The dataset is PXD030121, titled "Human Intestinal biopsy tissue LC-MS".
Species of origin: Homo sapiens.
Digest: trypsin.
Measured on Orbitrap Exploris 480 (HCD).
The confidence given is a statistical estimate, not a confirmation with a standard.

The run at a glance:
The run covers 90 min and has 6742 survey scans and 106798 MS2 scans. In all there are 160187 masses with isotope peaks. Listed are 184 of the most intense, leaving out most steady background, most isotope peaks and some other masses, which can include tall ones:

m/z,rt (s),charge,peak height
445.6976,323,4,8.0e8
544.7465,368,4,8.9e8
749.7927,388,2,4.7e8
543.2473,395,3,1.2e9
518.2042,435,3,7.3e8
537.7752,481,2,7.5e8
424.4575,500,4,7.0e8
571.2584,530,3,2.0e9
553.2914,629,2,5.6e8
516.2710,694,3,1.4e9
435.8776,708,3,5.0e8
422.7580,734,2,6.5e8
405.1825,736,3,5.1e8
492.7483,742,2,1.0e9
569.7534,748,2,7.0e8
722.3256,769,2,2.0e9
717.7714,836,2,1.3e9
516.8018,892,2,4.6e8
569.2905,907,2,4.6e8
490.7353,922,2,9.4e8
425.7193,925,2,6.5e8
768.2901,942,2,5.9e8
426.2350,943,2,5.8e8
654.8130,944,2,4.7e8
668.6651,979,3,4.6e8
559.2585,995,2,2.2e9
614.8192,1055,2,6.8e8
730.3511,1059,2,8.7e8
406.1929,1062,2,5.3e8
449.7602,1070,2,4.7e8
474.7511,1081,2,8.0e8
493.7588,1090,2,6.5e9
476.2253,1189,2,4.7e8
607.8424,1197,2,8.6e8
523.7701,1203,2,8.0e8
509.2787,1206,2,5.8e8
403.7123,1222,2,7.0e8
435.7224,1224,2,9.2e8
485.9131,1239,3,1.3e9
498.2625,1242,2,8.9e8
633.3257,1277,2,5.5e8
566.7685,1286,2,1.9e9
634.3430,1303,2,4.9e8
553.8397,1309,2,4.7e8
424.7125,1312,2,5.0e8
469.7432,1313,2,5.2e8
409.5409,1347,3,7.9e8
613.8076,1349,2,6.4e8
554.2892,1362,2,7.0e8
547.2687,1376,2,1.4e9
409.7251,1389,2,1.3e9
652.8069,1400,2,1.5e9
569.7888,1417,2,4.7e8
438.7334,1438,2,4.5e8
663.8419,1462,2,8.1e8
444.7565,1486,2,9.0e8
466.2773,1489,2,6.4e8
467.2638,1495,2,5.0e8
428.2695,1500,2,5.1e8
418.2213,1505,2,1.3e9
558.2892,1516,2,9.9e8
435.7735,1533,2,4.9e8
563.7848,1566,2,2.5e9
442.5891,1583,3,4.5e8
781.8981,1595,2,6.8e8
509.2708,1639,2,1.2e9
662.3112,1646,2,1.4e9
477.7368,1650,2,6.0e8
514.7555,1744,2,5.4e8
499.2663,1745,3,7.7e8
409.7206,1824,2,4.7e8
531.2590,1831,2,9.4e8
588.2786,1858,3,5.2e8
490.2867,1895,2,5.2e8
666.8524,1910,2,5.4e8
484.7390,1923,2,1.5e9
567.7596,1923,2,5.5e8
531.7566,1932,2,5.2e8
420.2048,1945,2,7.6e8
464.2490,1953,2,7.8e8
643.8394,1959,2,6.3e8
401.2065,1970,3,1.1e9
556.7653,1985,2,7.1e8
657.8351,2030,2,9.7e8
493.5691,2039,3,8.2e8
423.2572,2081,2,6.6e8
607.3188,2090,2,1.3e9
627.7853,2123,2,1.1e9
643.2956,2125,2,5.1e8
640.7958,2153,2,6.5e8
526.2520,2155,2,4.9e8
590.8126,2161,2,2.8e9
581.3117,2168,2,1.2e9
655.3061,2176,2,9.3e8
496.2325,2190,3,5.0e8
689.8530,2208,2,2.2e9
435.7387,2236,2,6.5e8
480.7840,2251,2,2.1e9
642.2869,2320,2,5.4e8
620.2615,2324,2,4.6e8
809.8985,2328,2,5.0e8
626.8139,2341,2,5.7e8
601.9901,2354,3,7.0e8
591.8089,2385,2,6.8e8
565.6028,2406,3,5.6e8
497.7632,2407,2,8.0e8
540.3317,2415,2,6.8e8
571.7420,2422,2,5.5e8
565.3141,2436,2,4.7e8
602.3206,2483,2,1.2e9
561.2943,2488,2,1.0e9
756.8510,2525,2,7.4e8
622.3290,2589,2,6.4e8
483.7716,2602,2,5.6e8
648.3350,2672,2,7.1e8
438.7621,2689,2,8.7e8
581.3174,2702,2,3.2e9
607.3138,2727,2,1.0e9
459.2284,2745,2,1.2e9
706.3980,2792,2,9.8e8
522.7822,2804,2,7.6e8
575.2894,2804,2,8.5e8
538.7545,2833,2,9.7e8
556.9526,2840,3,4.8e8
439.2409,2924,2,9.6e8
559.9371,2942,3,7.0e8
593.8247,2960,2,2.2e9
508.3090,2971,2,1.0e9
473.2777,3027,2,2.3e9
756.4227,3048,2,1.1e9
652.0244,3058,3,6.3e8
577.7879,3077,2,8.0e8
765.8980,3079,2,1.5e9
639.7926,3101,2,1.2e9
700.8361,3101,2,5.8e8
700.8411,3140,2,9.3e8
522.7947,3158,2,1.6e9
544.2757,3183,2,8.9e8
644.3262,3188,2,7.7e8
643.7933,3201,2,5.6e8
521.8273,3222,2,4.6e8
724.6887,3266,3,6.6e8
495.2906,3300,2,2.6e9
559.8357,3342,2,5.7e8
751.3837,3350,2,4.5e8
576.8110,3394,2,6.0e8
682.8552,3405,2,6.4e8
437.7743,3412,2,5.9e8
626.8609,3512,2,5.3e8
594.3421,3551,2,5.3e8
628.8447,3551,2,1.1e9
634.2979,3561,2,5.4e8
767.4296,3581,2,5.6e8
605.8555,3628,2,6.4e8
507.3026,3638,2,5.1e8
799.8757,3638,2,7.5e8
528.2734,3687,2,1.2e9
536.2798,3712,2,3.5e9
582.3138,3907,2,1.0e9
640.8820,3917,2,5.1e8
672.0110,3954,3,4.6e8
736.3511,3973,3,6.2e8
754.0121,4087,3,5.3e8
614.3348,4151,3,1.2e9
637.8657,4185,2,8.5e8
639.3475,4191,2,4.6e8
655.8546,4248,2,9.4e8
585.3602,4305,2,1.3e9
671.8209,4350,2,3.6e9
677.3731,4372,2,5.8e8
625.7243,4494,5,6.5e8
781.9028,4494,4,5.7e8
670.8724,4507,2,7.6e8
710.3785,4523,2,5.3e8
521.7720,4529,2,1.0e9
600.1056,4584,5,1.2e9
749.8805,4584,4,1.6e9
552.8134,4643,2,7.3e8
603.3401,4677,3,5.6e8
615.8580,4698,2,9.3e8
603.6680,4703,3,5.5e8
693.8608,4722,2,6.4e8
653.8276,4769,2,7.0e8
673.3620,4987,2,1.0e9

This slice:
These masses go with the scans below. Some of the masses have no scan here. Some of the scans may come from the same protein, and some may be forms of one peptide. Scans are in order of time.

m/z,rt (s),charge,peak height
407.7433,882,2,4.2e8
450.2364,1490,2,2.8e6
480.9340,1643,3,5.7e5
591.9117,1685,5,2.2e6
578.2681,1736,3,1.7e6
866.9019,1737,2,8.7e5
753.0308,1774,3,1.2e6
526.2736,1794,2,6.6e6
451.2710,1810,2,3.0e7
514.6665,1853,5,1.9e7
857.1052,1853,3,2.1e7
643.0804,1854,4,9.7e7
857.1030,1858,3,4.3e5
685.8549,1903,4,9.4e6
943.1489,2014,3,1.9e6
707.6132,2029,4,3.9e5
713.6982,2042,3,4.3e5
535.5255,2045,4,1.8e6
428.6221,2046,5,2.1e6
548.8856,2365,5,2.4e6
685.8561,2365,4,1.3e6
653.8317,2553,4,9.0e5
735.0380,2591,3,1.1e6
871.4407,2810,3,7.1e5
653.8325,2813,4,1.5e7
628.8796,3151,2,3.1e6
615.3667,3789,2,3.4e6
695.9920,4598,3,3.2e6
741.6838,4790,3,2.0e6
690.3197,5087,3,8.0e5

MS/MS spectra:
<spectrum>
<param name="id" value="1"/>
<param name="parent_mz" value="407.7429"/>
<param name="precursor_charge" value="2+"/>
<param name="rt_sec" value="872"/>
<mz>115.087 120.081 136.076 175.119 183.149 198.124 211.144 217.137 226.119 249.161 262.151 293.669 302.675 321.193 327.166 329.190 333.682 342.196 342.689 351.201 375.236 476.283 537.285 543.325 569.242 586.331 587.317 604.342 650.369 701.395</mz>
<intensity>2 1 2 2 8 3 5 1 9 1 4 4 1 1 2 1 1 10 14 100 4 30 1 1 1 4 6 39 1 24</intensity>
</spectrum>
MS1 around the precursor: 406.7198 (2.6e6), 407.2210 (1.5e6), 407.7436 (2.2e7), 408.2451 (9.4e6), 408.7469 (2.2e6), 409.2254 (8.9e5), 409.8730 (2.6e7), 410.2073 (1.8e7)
Peptide call: LPQTLSR, probability 99%
Source protein: Anterior gradient protein 2 homolog (AGR2, O95994)
Marked peaks:
  175.12 y1
  183.15 a2
  198.12 int. PQ-CO
  211.14 b2
  226.12 int. PQ
  262.15 y2
  293.67 y5-H2O^2+
  302.68 y5^2+
  321.19 b3-H2O
  327.17 int. PQT
  342.20 y6-H2O^2+
  342.69 y6-NH3^2+
  351.20 y6^2+
  375.24 y3
  476.28 y4
  586.33 y5-H2O
  587.32 y5-NH3
  604.34 y5
  701.40 y6

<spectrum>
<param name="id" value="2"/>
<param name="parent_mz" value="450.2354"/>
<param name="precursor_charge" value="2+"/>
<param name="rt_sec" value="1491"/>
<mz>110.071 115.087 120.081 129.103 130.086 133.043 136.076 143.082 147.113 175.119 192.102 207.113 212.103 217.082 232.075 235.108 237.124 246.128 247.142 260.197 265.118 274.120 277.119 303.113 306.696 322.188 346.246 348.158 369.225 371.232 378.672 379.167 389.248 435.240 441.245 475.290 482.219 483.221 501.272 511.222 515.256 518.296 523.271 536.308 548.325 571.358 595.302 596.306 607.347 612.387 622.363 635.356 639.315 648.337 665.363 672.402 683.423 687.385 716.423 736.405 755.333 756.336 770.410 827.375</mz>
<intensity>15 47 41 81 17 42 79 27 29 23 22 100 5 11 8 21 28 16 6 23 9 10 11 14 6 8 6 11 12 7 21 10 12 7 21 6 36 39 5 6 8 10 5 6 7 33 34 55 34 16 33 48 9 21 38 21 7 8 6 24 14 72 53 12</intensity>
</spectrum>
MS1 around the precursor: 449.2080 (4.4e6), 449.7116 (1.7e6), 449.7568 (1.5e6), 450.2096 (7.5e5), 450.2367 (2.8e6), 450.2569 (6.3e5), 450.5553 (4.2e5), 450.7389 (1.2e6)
Peptide call: SFFEAK(carb)K, probability 65%; YTSLM(ox)LR, probability 10%; another sequence or form, probability 25%
The fragments do not clearly separate these candidates.
Source protein: Transmembrane emp24 domain-containing protein 9 (TMED9, Q9BVK6) (or a close relative), if the peptide is right
Marked peaks, taking the likeliest candidate:
  120.08 imm(F)
  129.10 y1-H2O
  130.09 y1-NH3
  147.11 y1
  207.11 a2
  235.11 b2
  348.16 int. FEA
  389.25 y3
  483.22 a4
  501.27 y4-NH3
  511.22 b4
  518.30 y4
  648.34 y5-NH3
  665.36 y5

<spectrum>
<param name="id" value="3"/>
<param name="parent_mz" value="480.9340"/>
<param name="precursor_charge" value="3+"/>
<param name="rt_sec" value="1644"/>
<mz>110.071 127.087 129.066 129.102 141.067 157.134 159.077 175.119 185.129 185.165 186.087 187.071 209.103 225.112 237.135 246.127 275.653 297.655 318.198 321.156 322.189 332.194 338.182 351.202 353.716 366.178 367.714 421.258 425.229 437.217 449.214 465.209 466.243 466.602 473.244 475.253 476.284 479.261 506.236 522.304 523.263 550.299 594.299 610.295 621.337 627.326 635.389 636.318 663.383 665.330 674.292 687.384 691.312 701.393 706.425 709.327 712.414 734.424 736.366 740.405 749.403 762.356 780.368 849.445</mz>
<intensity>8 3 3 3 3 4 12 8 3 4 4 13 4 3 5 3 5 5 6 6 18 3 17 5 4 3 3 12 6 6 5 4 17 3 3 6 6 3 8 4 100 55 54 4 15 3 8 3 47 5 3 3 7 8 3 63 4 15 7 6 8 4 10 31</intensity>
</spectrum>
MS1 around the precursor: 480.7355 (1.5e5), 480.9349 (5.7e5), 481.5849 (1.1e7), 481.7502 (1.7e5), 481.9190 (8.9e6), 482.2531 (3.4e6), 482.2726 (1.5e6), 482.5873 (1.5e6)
Peptide call: DSRPK(carb)LPQTLSR, probability 40%; another sequence or form, probability 60%
Source protein: Anterior gradient protein 2 homolog (AGR2, O95994), if the peptide is right
Marked peaks:
  175.12 y1
  351.20 y6^2+
  475.25 precursor-NH3^3+
  476.28 y4
  610.30 b5-NH3
  627.33 b5
  663.38 y11^2+
  701.39 y6
  712.41 a6
  740.41 b6

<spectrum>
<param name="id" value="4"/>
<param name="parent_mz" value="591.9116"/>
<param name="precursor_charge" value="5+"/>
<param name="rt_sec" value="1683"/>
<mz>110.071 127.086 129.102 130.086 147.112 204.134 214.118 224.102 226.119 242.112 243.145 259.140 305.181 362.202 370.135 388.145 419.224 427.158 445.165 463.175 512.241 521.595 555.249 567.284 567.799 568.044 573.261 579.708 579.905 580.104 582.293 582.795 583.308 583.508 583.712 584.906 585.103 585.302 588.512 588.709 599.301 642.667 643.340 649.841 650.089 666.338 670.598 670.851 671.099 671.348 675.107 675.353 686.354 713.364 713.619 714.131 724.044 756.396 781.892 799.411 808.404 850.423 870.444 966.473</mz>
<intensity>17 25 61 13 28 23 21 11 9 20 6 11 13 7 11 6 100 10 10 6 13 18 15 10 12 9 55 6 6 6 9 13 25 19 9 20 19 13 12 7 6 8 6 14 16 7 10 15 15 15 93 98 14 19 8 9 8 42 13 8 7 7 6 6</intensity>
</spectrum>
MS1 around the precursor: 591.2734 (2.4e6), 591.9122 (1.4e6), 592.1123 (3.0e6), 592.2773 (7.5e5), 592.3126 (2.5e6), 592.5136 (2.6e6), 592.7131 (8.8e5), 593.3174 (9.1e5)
Peptide call: SK(carb)TSNKPLMIIHHLDEC(cam)PHSQALKK, probability 35%; another sequence or form, probability 65%
Source protein: Anterior gradient protein 2 homolog (AGR2, O95994), if the peptide is right
Marked peaks:
  110.07 imm(H)
  129.10 y1-H2O
  130.09 y1-NH3
  147.11 y1
  242.11 b2-NH3
  259.14 b2
  521.60 y13^3+
  567.28 y14^3+
  588.51 precursor-NH3^5+
  588.71 precursor-NH3^5+ isotope
  599.30 y10^2+
  642.67 y16^3+
  671.35 b6-H2O
  686.35 y17^3+
  713.36 y12^2+
  724.04 y18^3+
  756.40 y19^3+
  781.89 y13^2+
  850.42 y14^2+

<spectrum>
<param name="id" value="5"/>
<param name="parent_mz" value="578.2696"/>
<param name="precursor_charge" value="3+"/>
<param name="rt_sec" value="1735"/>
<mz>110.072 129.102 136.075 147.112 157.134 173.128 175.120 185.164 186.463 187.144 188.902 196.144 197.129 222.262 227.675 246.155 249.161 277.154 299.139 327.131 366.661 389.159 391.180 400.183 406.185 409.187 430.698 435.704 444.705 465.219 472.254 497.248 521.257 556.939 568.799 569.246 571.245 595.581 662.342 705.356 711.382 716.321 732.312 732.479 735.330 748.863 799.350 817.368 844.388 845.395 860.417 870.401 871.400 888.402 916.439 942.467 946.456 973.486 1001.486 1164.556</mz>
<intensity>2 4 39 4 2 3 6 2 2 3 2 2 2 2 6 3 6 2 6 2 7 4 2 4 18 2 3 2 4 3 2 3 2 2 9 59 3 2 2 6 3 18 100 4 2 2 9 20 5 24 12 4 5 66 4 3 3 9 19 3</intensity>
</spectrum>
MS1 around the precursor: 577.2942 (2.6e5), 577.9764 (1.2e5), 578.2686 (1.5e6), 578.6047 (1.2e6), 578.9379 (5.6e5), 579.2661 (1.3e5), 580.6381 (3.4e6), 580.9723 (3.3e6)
Peptide call: TSLPTEDTATYFC(cam)AR, probability 85%; another sequence or form, probability 15%
Marked peaks:
  136.08 imm(Y)
  175.12 y1
  246.16 y2
  389.16 y3-NH3
  400.18 y6-H2O^2+
  406.19 y3
  409.19 y6^2+
  435.70 y7-H2O^2+
  444.71 y7^2+
  716.32 y5
  799.35 y6-H2O
  817.37 y6
  845.40 b8
  870.40 y7-H2O
  888.40 y7
  916.44 b9

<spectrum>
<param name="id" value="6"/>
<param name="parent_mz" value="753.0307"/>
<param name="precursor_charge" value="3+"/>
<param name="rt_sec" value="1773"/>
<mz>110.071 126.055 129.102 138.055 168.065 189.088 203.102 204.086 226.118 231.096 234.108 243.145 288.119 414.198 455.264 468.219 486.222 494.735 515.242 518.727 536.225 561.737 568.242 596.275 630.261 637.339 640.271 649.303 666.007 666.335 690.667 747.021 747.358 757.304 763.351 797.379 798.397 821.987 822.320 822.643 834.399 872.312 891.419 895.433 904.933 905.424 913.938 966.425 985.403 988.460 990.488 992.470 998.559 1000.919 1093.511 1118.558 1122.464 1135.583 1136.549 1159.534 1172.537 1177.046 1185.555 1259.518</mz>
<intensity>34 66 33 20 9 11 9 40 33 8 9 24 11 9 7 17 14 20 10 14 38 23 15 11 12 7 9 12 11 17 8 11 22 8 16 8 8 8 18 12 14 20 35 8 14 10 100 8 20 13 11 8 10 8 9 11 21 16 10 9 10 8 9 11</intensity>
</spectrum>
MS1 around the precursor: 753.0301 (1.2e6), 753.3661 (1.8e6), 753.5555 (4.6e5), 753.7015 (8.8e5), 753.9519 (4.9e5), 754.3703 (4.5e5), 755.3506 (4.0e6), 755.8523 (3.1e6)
Peptide call: TSNKPLMIIHHLDEC(cam)PHSQ, probability 99%
Source protein: Anterior gradient protein 2 homolog (AGR2, O95994)
Marked peaks:
  110.07 imm(H)
  189.09 b2
  234.11 y2
  414.20 b4-NH3
  455.26 int. PLMI
  468.22 y4
  561.74 y9^2+
  630.26 y10^2+
  747.02 precursor-H2O^3+
  747.36 precursor-NH3^3+
  757.30 y6
  872.31 y7
  895.43 b15^2+
  904.93 y15-H2O^2+
  905.42 y15-NH3^2+
  913.94 y15^2+
  985.40 y8
  998.56 b9
  1122.46 y9
  1259.52 y10

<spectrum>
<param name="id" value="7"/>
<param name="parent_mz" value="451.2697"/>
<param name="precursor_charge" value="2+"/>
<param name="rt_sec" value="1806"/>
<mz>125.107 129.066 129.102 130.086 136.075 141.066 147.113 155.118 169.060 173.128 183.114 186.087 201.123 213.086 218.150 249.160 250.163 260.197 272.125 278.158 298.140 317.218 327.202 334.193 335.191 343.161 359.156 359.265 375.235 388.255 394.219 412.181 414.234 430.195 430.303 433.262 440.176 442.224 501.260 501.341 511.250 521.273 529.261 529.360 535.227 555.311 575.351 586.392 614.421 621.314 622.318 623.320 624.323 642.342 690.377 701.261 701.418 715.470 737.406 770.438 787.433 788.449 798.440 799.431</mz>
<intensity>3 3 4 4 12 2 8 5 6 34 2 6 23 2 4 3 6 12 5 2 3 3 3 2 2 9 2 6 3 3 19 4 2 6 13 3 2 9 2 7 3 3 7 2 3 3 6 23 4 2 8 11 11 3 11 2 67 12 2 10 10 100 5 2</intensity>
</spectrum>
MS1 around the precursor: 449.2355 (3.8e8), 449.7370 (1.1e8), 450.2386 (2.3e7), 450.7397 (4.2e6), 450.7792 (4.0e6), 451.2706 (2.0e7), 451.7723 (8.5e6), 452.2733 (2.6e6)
Peptide call: LSDGVAVLK, probability 99%
Source protein: 60 kDa heat shock protein, mitochondrial (HSPD1, P10809)
Marked peaks:
  129.10 y1-H2O
  130.09 y1-NH3
  147.11 y1
  173.13 a2
  183.11 b2-H2O
  201.12 b2
  260.20 y2
  272.13 int. DGV
  298.14 b3-H2O
  327.20 int. GVAV
  343.16 int. DGVA
  359.16 int. SDGV
  359.27 y3
  430.30 y4
  586.39 y6
  642.34 b7
  701.42 y7
  770.44 y8-H2O
  788.45 y8
Further peaks fit a co-eluting peptide: GQTLLAVAK, 2+, precursor 450.78. Ions: b2 186.09, y2 218.15, y3 317.22, y4 388.26, y5 501.34, y6 614.42, y7 715.47

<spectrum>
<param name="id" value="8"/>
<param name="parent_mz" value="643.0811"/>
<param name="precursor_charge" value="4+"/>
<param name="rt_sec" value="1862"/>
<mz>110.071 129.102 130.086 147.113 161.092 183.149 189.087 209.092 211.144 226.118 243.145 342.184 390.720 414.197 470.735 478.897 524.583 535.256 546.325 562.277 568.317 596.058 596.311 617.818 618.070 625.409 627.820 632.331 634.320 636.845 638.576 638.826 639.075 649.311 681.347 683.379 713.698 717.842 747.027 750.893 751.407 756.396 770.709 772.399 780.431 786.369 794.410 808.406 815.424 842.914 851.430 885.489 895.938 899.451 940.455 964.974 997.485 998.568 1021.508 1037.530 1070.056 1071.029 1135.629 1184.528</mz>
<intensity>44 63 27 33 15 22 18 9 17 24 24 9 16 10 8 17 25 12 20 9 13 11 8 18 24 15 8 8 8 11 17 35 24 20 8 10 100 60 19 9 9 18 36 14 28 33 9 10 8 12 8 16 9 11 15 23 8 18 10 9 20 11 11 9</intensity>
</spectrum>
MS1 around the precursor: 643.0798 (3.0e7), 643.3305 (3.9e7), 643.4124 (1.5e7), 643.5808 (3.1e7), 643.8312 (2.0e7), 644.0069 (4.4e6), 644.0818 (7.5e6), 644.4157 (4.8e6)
Against scan 6, this peptide measures about 312.23 Da heavier. Recurring here: scan 6's b2 and b9. Shifted by that mass, divided by the ion's charge: that scan's y2 to 546.33 (y5 here), y4 to 780.43 (y7 here), y7 to 1184.53 (y10 here), y9^2+ to 717.84 (y12^2+ here), y10^2+ to 786.37 (y13^2+ here).
Peptide call: TSNKPLMIIHHLDEC(cam)PHSQALK, probability 99%
Source protein: Anterior gradient protein 2 homolog (AGR2, O95994)
Marked peaks:
  110.07 imm(H)
  129.10 y1-H2O
  130.09 y1-NH3
  147.11 y1
  161.09 a2
  183.15 int. PL-CO
  189.09 b2
  211.14 int. PL
  243.15 int. NK
  342.18 int. PLM
  390.72 y7^2+
  414.20 b4-NH3
  470.74 y8^2+
  478.90 y12^3+
  524.58 y13^3+
  535.26 y9^2+
  546.33 y5
  562.28 y14^3+
  568.32 b10^2+
  596.06 y20^4+
  596.31 y20^4+ isotope
  617.82 y21^4+
  618.07 y21^4+ isotope
  636.85 b11^2+
  638.58 precursor-H2O^4+
  638.83 precursor-NH3^4+
  639.08 precursor-NH3^4+ isotope
  649.31 y11^2+
  681.35 y17^3+
  683.38 y6
  713.70 y18^3+
  717.84 y12^2+
  747.03 b19^3+
  750.89 b13^2+
  756.40 y19^3+
  770.71 b20^3+
  772.40 b7
  780.43 y7
  786.37 y13^2+
  794.41 y20^3+
  808.41 b21^3+
  815.42 b14^2+
  842.91 y14^2+
  885.49 b8
  899.45 y15^2+
  940.46 y8
  964.97 y16^2+
  998.57 b9
  1021.51 y17^2+
  1070.06 y18^2+
  1135.63 b10
  1184.53 y10

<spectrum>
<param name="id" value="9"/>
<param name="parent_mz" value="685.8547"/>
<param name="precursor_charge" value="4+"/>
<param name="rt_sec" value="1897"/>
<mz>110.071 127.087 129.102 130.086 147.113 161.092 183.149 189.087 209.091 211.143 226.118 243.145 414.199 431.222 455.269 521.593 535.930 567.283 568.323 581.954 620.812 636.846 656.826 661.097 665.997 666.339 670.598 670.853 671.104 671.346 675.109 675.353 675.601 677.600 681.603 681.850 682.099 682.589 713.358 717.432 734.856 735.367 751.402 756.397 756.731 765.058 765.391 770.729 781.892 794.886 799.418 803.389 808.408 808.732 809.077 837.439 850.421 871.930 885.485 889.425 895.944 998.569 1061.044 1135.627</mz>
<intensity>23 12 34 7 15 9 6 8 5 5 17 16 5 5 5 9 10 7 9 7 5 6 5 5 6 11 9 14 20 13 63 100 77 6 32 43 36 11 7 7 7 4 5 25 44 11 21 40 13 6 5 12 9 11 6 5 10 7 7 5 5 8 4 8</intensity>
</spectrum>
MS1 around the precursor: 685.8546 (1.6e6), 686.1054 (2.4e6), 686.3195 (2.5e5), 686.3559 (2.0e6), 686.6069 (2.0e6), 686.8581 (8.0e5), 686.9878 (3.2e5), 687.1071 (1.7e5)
Peptide call: TSNKPLMIIHHLDEC(cam)PHSQALK(carb)K, probability 35%; another sequence or form, probability 65%
Source protein: Anterior gradient protein 2 homolog (AGR2, O95994), if the peptide is right
Marked peaks:
  110.07 imm(H)
  129.10 y1-H2O
  130.09 y1-NH3
  147.11 y1
  161.09 a2
  189.09 b2
  414.20 b4-NH3
  431.22 b4
  455.27 int. PLMI
  535.93 y13^3+
  568.32 b10^2+
  620.81 y10^2+
  636.85 b11^2+
  681.60 precursor-NH3^4+
  681.85 precursor-NH3^4+ isotope
  682.10 precursor-NH3^4+ 2nd isotope
  717.43 y6
  734.86 y12^2+
  770.73 y19^3+
  794.89 y13-NH3^2+
  803.39 y13^2+
  808.41 b21^3+
  871.93 y14^2+
  885.49 b8
  998.57 b9
  1135.63 b10

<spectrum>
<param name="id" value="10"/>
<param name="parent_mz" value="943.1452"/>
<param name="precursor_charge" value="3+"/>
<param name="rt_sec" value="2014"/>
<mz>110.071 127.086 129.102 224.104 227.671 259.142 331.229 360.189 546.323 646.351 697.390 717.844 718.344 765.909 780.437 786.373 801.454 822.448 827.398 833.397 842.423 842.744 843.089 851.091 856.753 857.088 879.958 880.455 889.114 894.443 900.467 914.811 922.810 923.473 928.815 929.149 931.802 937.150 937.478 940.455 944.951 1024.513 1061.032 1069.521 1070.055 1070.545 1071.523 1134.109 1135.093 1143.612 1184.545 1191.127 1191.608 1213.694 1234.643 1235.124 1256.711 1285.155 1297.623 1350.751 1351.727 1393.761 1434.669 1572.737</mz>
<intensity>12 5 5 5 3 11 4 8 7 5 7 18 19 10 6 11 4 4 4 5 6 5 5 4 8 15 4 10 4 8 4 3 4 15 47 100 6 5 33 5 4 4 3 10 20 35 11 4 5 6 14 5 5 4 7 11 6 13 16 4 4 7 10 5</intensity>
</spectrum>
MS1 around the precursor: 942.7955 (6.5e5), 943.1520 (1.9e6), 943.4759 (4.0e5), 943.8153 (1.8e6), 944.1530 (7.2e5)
Relative to scan 8, this peptide measures about 258.12 Da heavier. Recurring here: scan 8's y5, y7, y8, y10, y12^2+, y13^2+ and y18^2+. Shifted by that mass, divided by the ion's charge: that scan's b8 to 1143.61 (b10 here), b9 to 1256.71 (b11 here), b10 to 1393.76 (b12 here), b10^2+ to 697.39 (b12^2+ here), b11^2+ to 765.91 (b13^2+ here).
Peptide call: SK(carb)TSNKPLMIIHHLDEC(cam)PHSQALK, probability 85%; another sequence or form, probability 15%
Source protein: Anterior gradient protein 2 homolog (AGR2, O95994)
Marked peaks:
  110.07 imm(H)
  129.10 y1-H2O
  259.14 b2
  331.23 y3
  360.19 b3
  546.32 y5
  697.39 b12^2+
  717.84 y12^2+
  718.34 y12^2+ isotope
  765.91 b13^2+
  780.44 y7
  786.37 y13^2+
  822.45 b14^2+
  879.96 b15^2+
  937.15 precursor-H2O^3+
  937.48 precursor-NH3^3+
  940.46 y8
  1024.51 b17^2+
  1061.03 y18-H2O^2+
  1069.52 y9
  1070.06 y18^2+
  1134.11 y19^2+
  1143.61 b10
  1184.55 y10
  1191.13 y20^2+
  1234.64 y21^2+
  1256.71 b11
  1285.16 y22^2+
  1297.62 y11
  1393.76 b12
  1434.67 y12

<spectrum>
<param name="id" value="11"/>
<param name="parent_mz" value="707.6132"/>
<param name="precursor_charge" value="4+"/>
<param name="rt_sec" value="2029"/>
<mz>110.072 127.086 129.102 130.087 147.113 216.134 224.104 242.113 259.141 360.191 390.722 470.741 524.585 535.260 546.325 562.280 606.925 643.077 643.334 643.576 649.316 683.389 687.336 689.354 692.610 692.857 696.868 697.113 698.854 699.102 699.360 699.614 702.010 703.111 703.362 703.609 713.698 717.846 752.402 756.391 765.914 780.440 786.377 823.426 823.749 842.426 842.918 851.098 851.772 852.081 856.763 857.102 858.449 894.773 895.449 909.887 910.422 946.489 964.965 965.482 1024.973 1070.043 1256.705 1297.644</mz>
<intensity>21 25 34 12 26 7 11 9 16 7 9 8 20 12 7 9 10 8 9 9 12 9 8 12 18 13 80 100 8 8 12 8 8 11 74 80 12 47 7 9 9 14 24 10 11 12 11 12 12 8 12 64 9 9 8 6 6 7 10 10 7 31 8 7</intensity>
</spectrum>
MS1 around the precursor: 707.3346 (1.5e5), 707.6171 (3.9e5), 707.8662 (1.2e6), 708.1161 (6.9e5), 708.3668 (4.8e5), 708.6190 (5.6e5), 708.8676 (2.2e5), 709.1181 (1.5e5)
Same neutral mass as scan 10, in a different charge state and at about the same time. Shared peaks include scan 10's b11, b13^2+, y5, y7, y11, y12^2+, y13^2+ and y18^2+.
Peptide call: SK(carb)TSNKPLMIIHHLDEC(cam)PHSQALK, probability 80%; (carb)-SKTSNKPLMIIHHLDEC(cam)PHSQALK, probability 5%; another sequence or form, probability 15%
Positional isomers that this scan does not fully resolve.
Source protein: Anterior gradient protein 2 homolog (AGR2, O95994)
Marked peaks, taking the likeliest candidate:
  110.07 imm(H)
  129.10 y1-H2O
  130.09 y1-NH3
  147.11 y1
  242.11 b2-NH3
  259.14 b2
  360.19 b3
  390.72 y7^2+
  470.74 y8^2+
  524.59 y13^3+
  535.26 y9^2+
  546.33 y5
  562.28 y14^3+
  649.32 y11^2+
  683.39 y6
  689.35 b6
  703.11 precursor-H2O^4+
  703.36 precursor-NH3^4+
  703.61 precursor-NH3^4+ isotope
  713.70 y18^3+
  717.85 y12^2+
  756.39 y19^3+
  765.91 b13^2+
  780.44 y7
  786.38 y13^2+
  823.43 y21^3+
  842.92 y14^2+
  856.76 b22^3+
  857.10 y22^3+
  964.97 y16^2+
  1070.04 y18^2+
  1256.71 b11
  1297.64 y11

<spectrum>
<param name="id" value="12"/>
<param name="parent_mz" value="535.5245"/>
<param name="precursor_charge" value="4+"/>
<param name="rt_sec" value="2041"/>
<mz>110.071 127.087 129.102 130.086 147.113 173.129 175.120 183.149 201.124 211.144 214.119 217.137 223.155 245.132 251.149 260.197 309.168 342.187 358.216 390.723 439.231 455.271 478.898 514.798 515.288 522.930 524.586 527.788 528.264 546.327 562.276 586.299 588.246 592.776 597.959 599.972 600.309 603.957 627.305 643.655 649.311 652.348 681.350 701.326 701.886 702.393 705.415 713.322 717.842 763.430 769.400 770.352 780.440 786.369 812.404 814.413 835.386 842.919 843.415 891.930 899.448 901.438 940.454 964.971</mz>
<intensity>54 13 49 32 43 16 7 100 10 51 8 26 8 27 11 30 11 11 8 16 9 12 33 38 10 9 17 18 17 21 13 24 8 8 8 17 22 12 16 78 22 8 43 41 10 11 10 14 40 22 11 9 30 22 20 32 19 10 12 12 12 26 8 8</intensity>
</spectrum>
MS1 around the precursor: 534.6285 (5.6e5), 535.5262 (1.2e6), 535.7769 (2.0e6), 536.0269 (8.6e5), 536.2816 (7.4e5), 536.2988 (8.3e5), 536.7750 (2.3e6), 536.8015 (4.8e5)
Relative to scan 8, this peptide measures about 430.23 Da lighter. Shared peaks include that scan's y12^3+, y13^2+, y13^3+, y14^2+, y14^3+, y15^2+, y16^2+ and y17^3+. Shifted by that mass, divided by the ion's charge: that scan's b8 to 455.27 (b4 here), b10 to 705.42 (b6 here), b14^2+ to 600.31 (b10^2+ here), b20^3+ to 627.31 (b16^3+ here).
Peptide call: PLMIIHHLDEC(cam)PHSQALK, probability 99%
Source protein: Anterior gradient protein 2 homolog (AGR2, O95994)
Marked peaks:
  110.07 imm(H)
  129.10 y1-H2O
  130.09 y1-NH3
  147.11 y1
  183.15 a2
  211.14 b2
  217.14 int. LM-CO
  223.16 int. IH-CO
  245.13 int. LM
  251.15 int. IH
  260.20 y2
  342.19 b3
  358.22 int. LMI
  390.72 y7^2+
  455.27 b4
  478.90 y12^3+
  524.59 y13^3+
  546.33 y5
  562.28 y14^3+
  592.78 y10^2+
  599.97 y15^3+
  600.31 b10^2+
  627.31 b16^3+
  643.66 y16^3+
  649.31 y11^2+
  681.35 y17^3+
  705.42 b6
  717.84 y12^2+
  780.44 y7
  786.37 y13^2+
  842.92 y14^2+
  843.42 y14^2+ isotope
  899.45 y15^2+
  940.45 y8
  964.97 y16^2+

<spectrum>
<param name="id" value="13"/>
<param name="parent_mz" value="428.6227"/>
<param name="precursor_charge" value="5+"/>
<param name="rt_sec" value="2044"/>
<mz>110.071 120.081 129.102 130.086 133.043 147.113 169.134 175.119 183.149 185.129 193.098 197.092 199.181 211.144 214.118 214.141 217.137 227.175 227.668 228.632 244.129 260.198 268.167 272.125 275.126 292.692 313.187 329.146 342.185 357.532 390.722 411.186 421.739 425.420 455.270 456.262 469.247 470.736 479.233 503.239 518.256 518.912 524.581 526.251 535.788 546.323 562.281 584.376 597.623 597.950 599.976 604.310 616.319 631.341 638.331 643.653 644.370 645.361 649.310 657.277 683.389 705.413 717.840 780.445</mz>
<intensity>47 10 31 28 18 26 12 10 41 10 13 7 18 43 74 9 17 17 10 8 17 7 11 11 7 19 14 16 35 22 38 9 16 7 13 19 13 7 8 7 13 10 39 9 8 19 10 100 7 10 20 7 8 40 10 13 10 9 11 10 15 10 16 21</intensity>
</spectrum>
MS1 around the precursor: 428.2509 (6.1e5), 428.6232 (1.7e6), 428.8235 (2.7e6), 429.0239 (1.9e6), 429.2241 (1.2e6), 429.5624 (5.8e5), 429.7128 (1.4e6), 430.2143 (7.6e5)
Same neutral mass as scan 12, at another charge and at about the same time. Shared peaks include scan 12's y7, y7^2+, y11^2+, y12^2+, y13^3+, y14^3+, y15^3+ and y16^3+.
Peptide call: PLMIIHHLDEC(cam)PHSQALK, probability 99%
Source protein: Anterior gradient protein 2 homolog (AGR2, O95994)
Marked peaks:
  110.07 imm(H)
  129.10 y1-H2O
  130.09 y1-NH3
  133.04 imm(C(cam))
  147.11 y1
  183.15 a2
  185.13 int. AL
  199.18 int. II-CO
  211.14 b2
  227.18 int. II
  260.20 y2
  275.13 int. HH
  313.19 int. QAL
  342.19 b3
  357.53 b9^3+
  390.72 y7^2+
  421.74 b7^2+
  455.27 b4
  470.74 y8^2+
  503.24 int. HHLD
  524.58 y13^3+
  526.25 y9-H2O^2+
  535.79 b9^2+
  546.32 y5
  562.28 y14^3+
  599.98 y15^3+
  643.65 y16^3+
  649.31 y11^2+
  683.39 y6
  705.41 b6
  717.84 y12^2+
  780.45 y7

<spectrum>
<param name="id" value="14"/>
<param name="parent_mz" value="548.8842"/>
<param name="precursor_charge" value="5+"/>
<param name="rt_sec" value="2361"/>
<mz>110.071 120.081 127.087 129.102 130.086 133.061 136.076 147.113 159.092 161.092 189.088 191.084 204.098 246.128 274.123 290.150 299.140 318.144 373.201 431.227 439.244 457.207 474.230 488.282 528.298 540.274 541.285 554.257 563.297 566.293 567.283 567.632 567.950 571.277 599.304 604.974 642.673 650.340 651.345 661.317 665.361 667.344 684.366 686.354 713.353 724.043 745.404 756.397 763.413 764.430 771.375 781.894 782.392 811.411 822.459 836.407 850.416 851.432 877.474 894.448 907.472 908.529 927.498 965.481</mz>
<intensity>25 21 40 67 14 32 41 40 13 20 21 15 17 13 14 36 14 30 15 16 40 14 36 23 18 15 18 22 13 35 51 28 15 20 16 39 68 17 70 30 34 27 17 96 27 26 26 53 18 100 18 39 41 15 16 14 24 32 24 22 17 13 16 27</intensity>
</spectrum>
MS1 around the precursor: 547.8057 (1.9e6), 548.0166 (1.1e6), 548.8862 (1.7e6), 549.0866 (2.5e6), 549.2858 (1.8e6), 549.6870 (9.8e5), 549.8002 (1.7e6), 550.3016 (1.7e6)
Compared with scan 8, this peptide measures about 171.09 Da heavier. The peaks in common include that scan's b2 and y1. Moved by the same mass, divided by the ion's charge: scan 8's y20^3+ to 851.43 (y21^3+ here).
Peptide call: TSNK(carb)PLMIIHHLDEC(cam)PHSQALKK, probability 90%
Source protein: Anterior gradient protein 2 homolog (AGR2, O95994)
Marked peaks:
  110.07 imm(H)
  129.10 y1-H2O
  130.09 y1-NH3
  147.11 y1
  161.09 a2
  189.09 b2
  439.24 b11^3+
  457.21 b4-NH3
  474.23 b4
  554.26 b5-NH3
  567.28 y14^3+
  571.28 b5
  599.30 y10^2+
  604.97 y15^3+
  642.67 y16^3+
  667.34 b6-NH3
  684.37 b6
  686.35 y17^3+
  713.35 y12^2+
  724.04 y18^3+
  756.40 y19^3+
  763.41 b13-H2O^2+
  781.89 y13^2+
  782.39 y13^2+ isotope
  850.42 y14^2+
  851.43 y21^3+
  908.53 y8
  965.48 b16^2+

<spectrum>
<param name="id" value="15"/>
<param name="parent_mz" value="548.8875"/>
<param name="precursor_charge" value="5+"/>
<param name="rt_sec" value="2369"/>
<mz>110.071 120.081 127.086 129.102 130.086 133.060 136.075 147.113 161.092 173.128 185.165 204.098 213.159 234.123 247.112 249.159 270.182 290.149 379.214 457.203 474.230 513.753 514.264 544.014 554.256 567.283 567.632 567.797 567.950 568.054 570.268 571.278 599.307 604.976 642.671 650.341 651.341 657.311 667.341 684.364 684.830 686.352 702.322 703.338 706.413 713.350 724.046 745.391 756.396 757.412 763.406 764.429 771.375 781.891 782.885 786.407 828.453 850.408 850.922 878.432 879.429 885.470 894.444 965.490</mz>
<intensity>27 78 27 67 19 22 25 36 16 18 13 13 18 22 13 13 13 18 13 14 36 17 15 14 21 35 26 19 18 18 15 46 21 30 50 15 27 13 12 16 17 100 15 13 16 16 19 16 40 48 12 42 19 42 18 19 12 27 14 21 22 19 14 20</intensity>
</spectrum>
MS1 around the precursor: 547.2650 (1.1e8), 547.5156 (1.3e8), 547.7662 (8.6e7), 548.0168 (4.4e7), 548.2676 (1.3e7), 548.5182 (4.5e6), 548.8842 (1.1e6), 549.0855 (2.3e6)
Peptide call: TSNK(carb)PLMIIHHLDEC(cam)PHSQALKK, probability 35%; another sequence or form, probability 65%
Source protein: Anterior gradient protein 2 homolog (AGR2, O95994), if the peptide is right
Marked peaks:
  110.07 imm(H)
  129.10 y1-H2O
  130.09 y1-NH3
  147.11 y1
  161.09 a2
  457.20 b4-NH3
  474.23 b4
  554.26 b5-NH3
  567.28 y14^3+
  571.28 b5
  599.31 y10^2+
  604.98 y15^3+
  642.67 y16^3+
  667.34 b6-NH3
  684.36 b6
  686.35 y17^3+
  724.05 y18^3+
  756.40 y19^3+
  763.41 b13-H2O^2+
  781.89 y13^2+

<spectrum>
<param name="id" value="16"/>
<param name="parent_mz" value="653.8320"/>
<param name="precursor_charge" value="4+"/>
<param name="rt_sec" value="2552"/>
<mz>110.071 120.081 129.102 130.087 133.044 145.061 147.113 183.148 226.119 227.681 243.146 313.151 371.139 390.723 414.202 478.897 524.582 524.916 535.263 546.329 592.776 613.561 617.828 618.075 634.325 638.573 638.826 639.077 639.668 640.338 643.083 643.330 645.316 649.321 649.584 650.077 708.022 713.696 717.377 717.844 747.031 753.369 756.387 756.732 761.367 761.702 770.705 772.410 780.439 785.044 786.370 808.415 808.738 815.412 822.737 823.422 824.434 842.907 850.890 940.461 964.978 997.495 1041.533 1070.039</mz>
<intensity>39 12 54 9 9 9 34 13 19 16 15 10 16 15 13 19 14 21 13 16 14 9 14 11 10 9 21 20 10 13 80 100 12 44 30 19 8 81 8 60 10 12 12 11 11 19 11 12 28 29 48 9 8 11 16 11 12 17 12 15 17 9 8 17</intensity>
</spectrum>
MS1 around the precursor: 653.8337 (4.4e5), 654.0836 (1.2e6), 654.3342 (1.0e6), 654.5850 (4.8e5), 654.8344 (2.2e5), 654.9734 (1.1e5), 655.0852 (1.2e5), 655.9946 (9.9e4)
Against scan 8, the neutral mass is about 43.00 Da heavier. The peaks in common include scan 8's y12^2+, y12^3+, y13^2+, y13^3+, y14^2+, y16^2+, y18^2+ and y18^3+. Moved by the same mass, divided by the ion's charge: scan 8's b7 to 815.41, b13^2+ to 772.41, b19^3+ to 761.37, b20^3+ to 785.04, b21^3+ to 822.74.
Peptide call: TSNK(carb)PLMIIHHLDEC(cam)PHSQALK, probability 85%; another sequence or form, probability 15%
Source protein: Anterior gradient protein 2 homolog (AGR2, O95994)
Marked peaks:
  110.07 imm(H)
  129.10 y1-H2O
  130.09 y1-NH3
  133.04 imm(C(cam))
  147.11 y1
  390.72 y7^2+
  478.90 y12^3+
  524.58 y13^3+
  524.92 y13^3+ isotope
  535.26 y9^2+
  546.33 y5
  592.78 y10^2+
  649.32 y11^2+
  649.58 precursor-NH3^4+
  713.70 y18^3+
  717.84 y12^2+
  761.37 b19^3+
  761.70 b19^3+ isotope
  772.41 b13^2+
  780.44 y7
  785.04 b20^3+
  786.37 y13^2+
  808.74 y20^3+
  815.41 b7
  822.74 b21^3+
  842.91 y14^2+
  940.46 y8
  964.98 y16^2+
  1070.04 y18^2+

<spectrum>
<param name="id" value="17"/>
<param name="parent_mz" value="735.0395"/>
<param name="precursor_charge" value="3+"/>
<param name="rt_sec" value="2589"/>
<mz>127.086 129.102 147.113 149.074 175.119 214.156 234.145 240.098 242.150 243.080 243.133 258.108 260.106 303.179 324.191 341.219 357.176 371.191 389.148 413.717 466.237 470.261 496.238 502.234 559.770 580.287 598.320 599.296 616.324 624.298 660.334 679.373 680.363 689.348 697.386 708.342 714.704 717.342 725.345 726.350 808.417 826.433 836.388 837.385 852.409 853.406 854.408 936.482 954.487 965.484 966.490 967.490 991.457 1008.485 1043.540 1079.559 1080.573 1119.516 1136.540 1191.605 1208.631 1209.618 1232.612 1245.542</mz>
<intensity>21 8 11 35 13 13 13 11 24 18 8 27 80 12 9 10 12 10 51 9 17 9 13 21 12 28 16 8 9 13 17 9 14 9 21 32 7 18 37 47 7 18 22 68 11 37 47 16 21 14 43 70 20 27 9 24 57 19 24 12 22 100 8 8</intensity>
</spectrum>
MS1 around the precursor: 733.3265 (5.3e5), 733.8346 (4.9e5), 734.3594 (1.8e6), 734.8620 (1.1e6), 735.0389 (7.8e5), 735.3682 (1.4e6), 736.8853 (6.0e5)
Peptide call: QLVEQVEQIQK(carb)EQNYQR, probability 90%
Source protein: Transmembrane emp24 domain-containing protein 9 (TMED9, Q9BVK6)
Marked peaks:
  175.12 y1
  214.16 a2
  242.15 b2
  303.18 y2
  324.19 b3-NH3
  341.22 b3
  357.18 int. VEQ
  371.19 int. EQI
  466.24 y3
  470.26 b4
  496.24 y7-NH3^2+
  559.77 y8-H2O^2+
  580.29 y4
  598.32 b5
  679.37 b6-H2O
  680.36 b6-NH3
  689.35 y10^2+
  697.39 b6
  708.34 y5
  808.42 b7-H2O
  826.43 b7
  837.39 y6
  936.48 b8-H2O
  954.49 b8
  991.46 y7-NH3
  1008.49 y7
  1119.52 y8-NH3
  1136.54 y8
  1232.61 y9-NH3

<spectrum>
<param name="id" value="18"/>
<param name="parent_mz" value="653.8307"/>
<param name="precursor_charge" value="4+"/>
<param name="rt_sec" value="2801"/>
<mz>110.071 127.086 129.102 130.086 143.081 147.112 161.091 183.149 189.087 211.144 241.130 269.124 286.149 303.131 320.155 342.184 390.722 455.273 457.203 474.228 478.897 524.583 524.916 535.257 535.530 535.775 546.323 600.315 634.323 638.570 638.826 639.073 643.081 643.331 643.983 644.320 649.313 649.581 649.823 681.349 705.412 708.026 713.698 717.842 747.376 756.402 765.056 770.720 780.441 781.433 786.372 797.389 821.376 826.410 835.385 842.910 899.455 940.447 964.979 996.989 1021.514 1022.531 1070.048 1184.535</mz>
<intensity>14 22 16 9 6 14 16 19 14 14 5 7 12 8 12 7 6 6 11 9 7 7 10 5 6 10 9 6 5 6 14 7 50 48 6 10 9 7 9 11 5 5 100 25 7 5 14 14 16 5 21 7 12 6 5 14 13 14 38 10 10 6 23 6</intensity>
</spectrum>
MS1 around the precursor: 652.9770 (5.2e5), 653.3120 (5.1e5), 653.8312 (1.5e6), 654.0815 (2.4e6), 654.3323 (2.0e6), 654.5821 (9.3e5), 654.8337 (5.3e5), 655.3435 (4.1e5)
Same precursor as scan 16, but 4 min later. Recurring here: that scan's y12^2+, y12^3+, y13^2+, y13^3+, y14^2+, y16^2+, y18^2+ and y18^3+.
Peptide call: TSNK(carb)PLMIIHHLDEC(cam)PHSQALK, probability 90%
Source protein: Anterior gradient protein 2 homolog (AGR2, O95994)
Marked peaks:
  110.07 imm(H)
  129.10 y1-H2O
  130.09 y1-NH3
  147.11 y1
  161.09 a2
  183.15 int. PL-CO
  189.09 b2
  211.14 int. PL
  286.15 b5^2+
  303.13 b3
  342.18 int. PLM
  390.72 y7^2+
  457.20 b4-NH3
  474.23 b4
  478.90 y12^3+
  524.58 y13^3+
  524.92 y13^3+ isotope
  535.26 y9^2+
  546.32 y5
  643.98 b16^3+
  644.32 b16^3+ isotope
  649.31 y11^2+
  649.58 precursor-NH3^4+
  681.35 y17^3+
  705.41 int. PLMIIH
  713.70 y18^3+
  717.84 y12^2+
  770.72 y19^3+
  780.44 y7
  786.37 y13^2+
  797.39 b7-H2O
  842.91 y14^2+
  899.46 y15^2+
  964.98 y16^2+
  1021.51 y17^2+
  1070.05 y18^2+
  1184.54 y10

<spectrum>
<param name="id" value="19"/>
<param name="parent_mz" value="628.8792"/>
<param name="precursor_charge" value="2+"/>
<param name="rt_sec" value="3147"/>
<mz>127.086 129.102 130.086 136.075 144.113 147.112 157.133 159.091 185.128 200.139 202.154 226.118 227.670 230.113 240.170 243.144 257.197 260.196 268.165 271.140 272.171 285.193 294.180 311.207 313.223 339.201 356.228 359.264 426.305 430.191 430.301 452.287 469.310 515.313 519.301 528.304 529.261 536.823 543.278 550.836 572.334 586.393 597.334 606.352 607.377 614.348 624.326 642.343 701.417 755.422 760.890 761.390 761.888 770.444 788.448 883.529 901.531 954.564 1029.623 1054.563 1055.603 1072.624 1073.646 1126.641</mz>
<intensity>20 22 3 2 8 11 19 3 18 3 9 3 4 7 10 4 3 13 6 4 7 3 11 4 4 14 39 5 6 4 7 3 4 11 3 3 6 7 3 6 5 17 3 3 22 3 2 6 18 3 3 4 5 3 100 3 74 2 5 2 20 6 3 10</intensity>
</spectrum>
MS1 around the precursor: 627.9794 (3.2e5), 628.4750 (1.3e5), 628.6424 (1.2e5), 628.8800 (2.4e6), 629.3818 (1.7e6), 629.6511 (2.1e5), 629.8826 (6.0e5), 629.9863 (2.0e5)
Against scan 7, the neutral mass is about 355.22 Da heavier. Shared peaks include that scan's y1, y2, y3, y4, y6, y7 and y8.
Peptide call: LAK(carb)LSDGVAVLK, probability 90%
Source protein: 60 kDa heat shock protein, mitochondrial (HSPD1, P10809)
Marked peaks:
  129.10 y1-H2O
  130.09 y1-NH3
  147.11 y1
  157.13 a2
  185.13 b2
  243.14 int. AK(carb)
  257.20 int. K(carb)L-CO
  260.20 y2
  285.19 int. K(carb)L
  339.20 b3-NH3
  356.23 b3
  359.26 y3
  430.30 y4
  452.29 b4-NH3
  469.31 b4
  528.30 y10-NH3^2+
  536.82 y10^2+
  572.33 y11^2+
  586.39 y6
  701.42 y7
  770.44 y8-H2O
  788.45 y8
  883.53 y9-H2O
  901.53 y9
  1055.60 y10-NH3
  1072.62 y10
  1126.64 y11-NH3

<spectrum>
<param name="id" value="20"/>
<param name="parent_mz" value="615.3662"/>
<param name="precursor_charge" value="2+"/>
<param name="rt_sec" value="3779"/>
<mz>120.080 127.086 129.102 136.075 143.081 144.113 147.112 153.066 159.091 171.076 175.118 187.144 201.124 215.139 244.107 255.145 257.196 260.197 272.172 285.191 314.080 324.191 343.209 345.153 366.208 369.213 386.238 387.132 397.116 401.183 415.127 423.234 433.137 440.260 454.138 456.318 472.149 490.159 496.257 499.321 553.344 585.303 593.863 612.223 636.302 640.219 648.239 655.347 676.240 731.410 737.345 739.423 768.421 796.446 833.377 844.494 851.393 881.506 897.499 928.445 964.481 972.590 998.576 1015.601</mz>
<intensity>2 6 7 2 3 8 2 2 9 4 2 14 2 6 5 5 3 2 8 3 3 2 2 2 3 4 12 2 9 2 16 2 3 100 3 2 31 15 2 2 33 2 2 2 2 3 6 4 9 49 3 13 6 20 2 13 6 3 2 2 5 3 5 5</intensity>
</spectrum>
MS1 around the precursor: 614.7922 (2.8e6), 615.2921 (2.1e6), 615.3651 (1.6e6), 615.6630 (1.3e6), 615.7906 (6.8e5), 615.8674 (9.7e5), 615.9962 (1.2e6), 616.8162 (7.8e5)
Peptide call: TLK(carb)IPAMTIAK, probability 40%; another sequence or form, probability 60%
Source protein: 60 kDa heat shock protein, mitochondrial (HSPD1, P10809), if the peptide is right
Marked peaks:
  129.10 y1-H2O
  147.11 y1
  187.14 a2
  201.12 y2-NH3
  215.14 b2
  366.21 y7^2+
  369.21 b3-NH3
  386.24 b3
  401.18 int. PAMT
  499.32 b4
  585.30 int. PAMTIA
  731.41 y7
  844.49 y8
  998.58 y9-NH3
  1015.60 y9

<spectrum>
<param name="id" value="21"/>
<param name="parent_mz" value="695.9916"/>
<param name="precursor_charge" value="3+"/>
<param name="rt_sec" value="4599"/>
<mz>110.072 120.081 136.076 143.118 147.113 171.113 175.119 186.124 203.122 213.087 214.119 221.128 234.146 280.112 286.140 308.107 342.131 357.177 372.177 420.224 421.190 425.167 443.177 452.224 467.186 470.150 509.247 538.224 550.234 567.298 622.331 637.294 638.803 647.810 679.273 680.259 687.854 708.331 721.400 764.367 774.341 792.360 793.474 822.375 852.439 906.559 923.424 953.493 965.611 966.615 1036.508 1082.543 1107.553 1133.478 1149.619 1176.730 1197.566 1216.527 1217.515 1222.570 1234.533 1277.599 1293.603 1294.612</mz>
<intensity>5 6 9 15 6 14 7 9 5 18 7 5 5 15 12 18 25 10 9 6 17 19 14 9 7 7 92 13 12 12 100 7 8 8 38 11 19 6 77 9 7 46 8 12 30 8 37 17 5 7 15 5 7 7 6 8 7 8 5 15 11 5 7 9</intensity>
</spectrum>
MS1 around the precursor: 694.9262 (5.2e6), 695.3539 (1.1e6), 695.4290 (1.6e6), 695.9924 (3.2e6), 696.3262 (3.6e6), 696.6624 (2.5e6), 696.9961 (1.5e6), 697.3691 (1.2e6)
Peptide call: C(cam)FIEEIPDETMVIGNYR, probability 99%
Source protein: Transmembrane emp24 domain-containing protein 9 (TMED9, Q9BVK6) (or a close relative)
Marked peaks:
  120.08 imm(F)
  136.08 imm(Y)
  143.12 int. IG-CO
  171.11 int. IG
  175.12 y1
  213.09 int. PD
  280.11 a2
  308.11 b2
  342.13 int. PDE
  372.18 int. IEE
  421.19 b3
  443.18 int. PDET
  452.22 y3
  509.25 y4
  550.23 b4
  622.33 y5
  638.80 y11-H2O^2+
  647.81 y11^2+
  679.27 b5
  721.40 y6
  764.37 a6
  792.36 b6
  852.44 y7
  953.49 y8
  1133.48 b9
  1197.57 y10
  1216.53 b10-H2O
  1234.53 b10
  1294.61 y11

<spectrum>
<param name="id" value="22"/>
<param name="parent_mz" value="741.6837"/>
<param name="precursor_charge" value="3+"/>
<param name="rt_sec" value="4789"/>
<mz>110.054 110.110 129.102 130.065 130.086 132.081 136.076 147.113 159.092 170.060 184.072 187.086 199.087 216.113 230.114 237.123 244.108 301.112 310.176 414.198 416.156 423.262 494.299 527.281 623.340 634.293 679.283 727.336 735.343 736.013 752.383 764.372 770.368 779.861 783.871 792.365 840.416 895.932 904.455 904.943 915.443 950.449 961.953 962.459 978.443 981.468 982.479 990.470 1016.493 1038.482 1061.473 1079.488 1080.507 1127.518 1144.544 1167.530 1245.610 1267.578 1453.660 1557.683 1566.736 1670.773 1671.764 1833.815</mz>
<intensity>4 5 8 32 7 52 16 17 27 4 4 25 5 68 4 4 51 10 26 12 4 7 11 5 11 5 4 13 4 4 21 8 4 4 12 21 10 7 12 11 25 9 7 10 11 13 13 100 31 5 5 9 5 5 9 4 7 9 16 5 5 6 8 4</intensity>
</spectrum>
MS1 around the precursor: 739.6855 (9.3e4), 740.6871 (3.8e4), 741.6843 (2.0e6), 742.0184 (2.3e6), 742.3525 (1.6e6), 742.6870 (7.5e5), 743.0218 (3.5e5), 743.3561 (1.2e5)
Peptide call: unassigned

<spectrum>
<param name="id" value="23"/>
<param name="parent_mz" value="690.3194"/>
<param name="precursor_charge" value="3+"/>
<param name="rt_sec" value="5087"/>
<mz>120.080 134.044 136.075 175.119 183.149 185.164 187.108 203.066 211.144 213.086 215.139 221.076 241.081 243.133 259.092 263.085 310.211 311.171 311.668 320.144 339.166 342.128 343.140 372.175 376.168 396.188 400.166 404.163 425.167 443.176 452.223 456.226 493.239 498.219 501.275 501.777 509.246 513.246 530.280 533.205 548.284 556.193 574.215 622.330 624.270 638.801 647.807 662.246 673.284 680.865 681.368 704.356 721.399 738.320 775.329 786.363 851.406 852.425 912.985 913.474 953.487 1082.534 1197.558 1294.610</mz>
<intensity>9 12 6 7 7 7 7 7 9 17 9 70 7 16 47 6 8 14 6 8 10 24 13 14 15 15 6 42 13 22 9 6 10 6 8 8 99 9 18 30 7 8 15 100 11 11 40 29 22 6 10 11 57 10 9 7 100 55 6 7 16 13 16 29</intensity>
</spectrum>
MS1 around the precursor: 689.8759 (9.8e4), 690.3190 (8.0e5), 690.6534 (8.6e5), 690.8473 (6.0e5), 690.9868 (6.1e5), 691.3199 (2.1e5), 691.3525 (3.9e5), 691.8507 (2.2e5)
Against scan 21, the neutral mass is about 17.02 Da lighter. Shared peaks include that scan's y3, y4, y5, y6, y8, y10, y11 and y11^2+. Shifted by that mass: scan 21's b3 to 404.16, b4 to 533.21, b5 to 662.25, b6 to 775.33.
Peptide call: C(pyrocam)FIEEIPDETMVIGNYR, probability 70%; another sequence or form, probability 30%
Source protein: Transmembrane emp24 domain-containing protein 9 (TMED9, Q9BVK6) (or a close relative), if the peptide is right
Marked peaks:
  120.08 imm(F)
  136.08 imm(Y)
  175.12 y1
  183.15 int. IP-CO
  211.14 int. IP
  213.09 int. PD
  215.14 int. IE-CO
  241.08 int. EE-H2O
  243.13 int. IE
  259.09 int. EE
  263.09 a2
  311.67 y5^2+
  342.13 int. PDE
  372.18 int. IEE
  376.17 a3
  404.16 b3
  443.18 int. PDET
  452.22 y3
  509.25 y4
  533.21 b4
  574.22 int. PDETM
  622.33 y5
  638.80 y11-H2O^2+
  647.81 y11^2+
  662.25 b5
  673.28 int. PDETMV
  704.36 y12^2+
  721.40 y6
  775.33 b6
  953.49 y8
  1082.53 y9
  1197.56 y10
  1294.61 y11

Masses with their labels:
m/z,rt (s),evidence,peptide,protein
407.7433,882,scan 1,LPQTLSR,AGR2
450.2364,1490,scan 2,SFFEAK(carb)K (uncertain),"TMED9 (or a close relative), if the peptide is right"
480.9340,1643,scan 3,DSRPK(carb)LPQTLSR (only a guess),"AGR2, if the peptide is right"
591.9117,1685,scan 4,SK(carb)TSNKPLMIIHHLDEC(cam)PHSQALKK (only a guess),"AGR2, if the peptide is right"
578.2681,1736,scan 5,TSLPTEDTATYFC(cam)AR,-
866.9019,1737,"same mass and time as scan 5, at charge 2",TSLPTEDTATYFC(cam)AR,-
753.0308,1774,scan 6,TSNKPLMIIHHLDEC(cam)PHSQ,AGR2
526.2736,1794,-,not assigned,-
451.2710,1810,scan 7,LSDGVAVLK,HSPD1
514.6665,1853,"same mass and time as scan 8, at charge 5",TSNKPLMIIHHLDEC(cam)PHSQALK,AGR2
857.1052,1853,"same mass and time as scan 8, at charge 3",TSNKPLMIIHHLDEC(cam)PHSQALK,AGR2
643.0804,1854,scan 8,TSNKPLMIIHHLDEC(cam)PHSQALK,AGR2
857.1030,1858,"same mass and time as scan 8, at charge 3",TSNKPLMIIHHLDEC(cam)PHSQALK,AGR2
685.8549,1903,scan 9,TSNKPLMIIHHLDEC(cam)PHSQALK(carb)K (only a guess),"AGR2, if the peptide is right"
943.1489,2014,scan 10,SK(carb)TSNKPLMIIHHLDEC(cam)PHSQALK,AGR2
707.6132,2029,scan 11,SK(carb)TSNKPLMIIHHLDEC(cam)PHSQALK (site uncertain),AGR2
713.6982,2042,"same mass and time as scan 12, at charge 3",PLMIIHHLDEC(cam)PHSQALK,AGR2
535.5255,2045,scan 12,PLMIIHHLDEC(cam)PHSQALK,AGR2
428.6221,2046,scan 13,PLMIIHHLDEC(cam)PHSQALK,AGR2
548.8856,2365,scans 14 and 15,TSNK(carb)PLMIIHHLDEC(cam)PHSQALKK,AGR2
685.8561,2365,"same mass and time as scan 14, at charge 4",TSNK(carb)PLMIIHHLDEC(cam)PHSQALKK,AGR2
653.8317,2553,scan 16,TSNK(carb)PLMIIHHLDEC(cam)PHSQALK,AGR2
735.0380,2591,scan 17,QLVEQVEQIQK(carb)EQNYQR,TMED9
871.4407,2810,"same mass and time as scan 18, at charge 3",TSNK(carb)PLMIIHHLDEC(cam)PHSQALK,AGR2
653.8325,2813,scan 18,TSNK(carb)PLMIIHHLDEC(cam)PHSQALK,AGR2
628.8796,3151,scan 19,LAK(carb)LSDGVAVLK,HSPD1
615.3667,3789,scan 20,TLK(carb)IPAMTIAK (only a guess),"HSPD1, if the peptide is right"
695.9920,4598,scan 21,C(cam)FIEEIPDETMVIGNYR,TMED9 (or a close relative)
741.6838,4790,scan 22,not assigned,-
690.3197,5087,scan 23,C(pyrocam)FIEEIPDETMVIGNYR (uncertain),"TMED9 (or a close relative), if the peptide is right"

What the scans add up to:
- Scans 1, 6, 8, 10, 11, 12, 13, 14, 16 and 18: 6 peptides of Anterior gradient protein 2 homolog (AGR2, O95994). These scans cover residues 40-46 and 65-89 of its 175 residues. Scans 3, 4, 9 and 15 may belong here too.
- Scans 7 and 19: 2 peptides of 60 kDa heat shock protein, mitochondrial (HSPD1, P10809). These scans cover residues 394-405 of its 573 residues. Scan 20 may belong here too.
- Scans 17 and 21: 2 peptides of Transmembrane emp24 domain-containing protein 9 (TMED9, Q9BVK6). These scans cover residues 49-65 and 170-186 of its 235 residues. 1 of the peptides could also come from a close relative. Scans 2 and 23 may belong here too.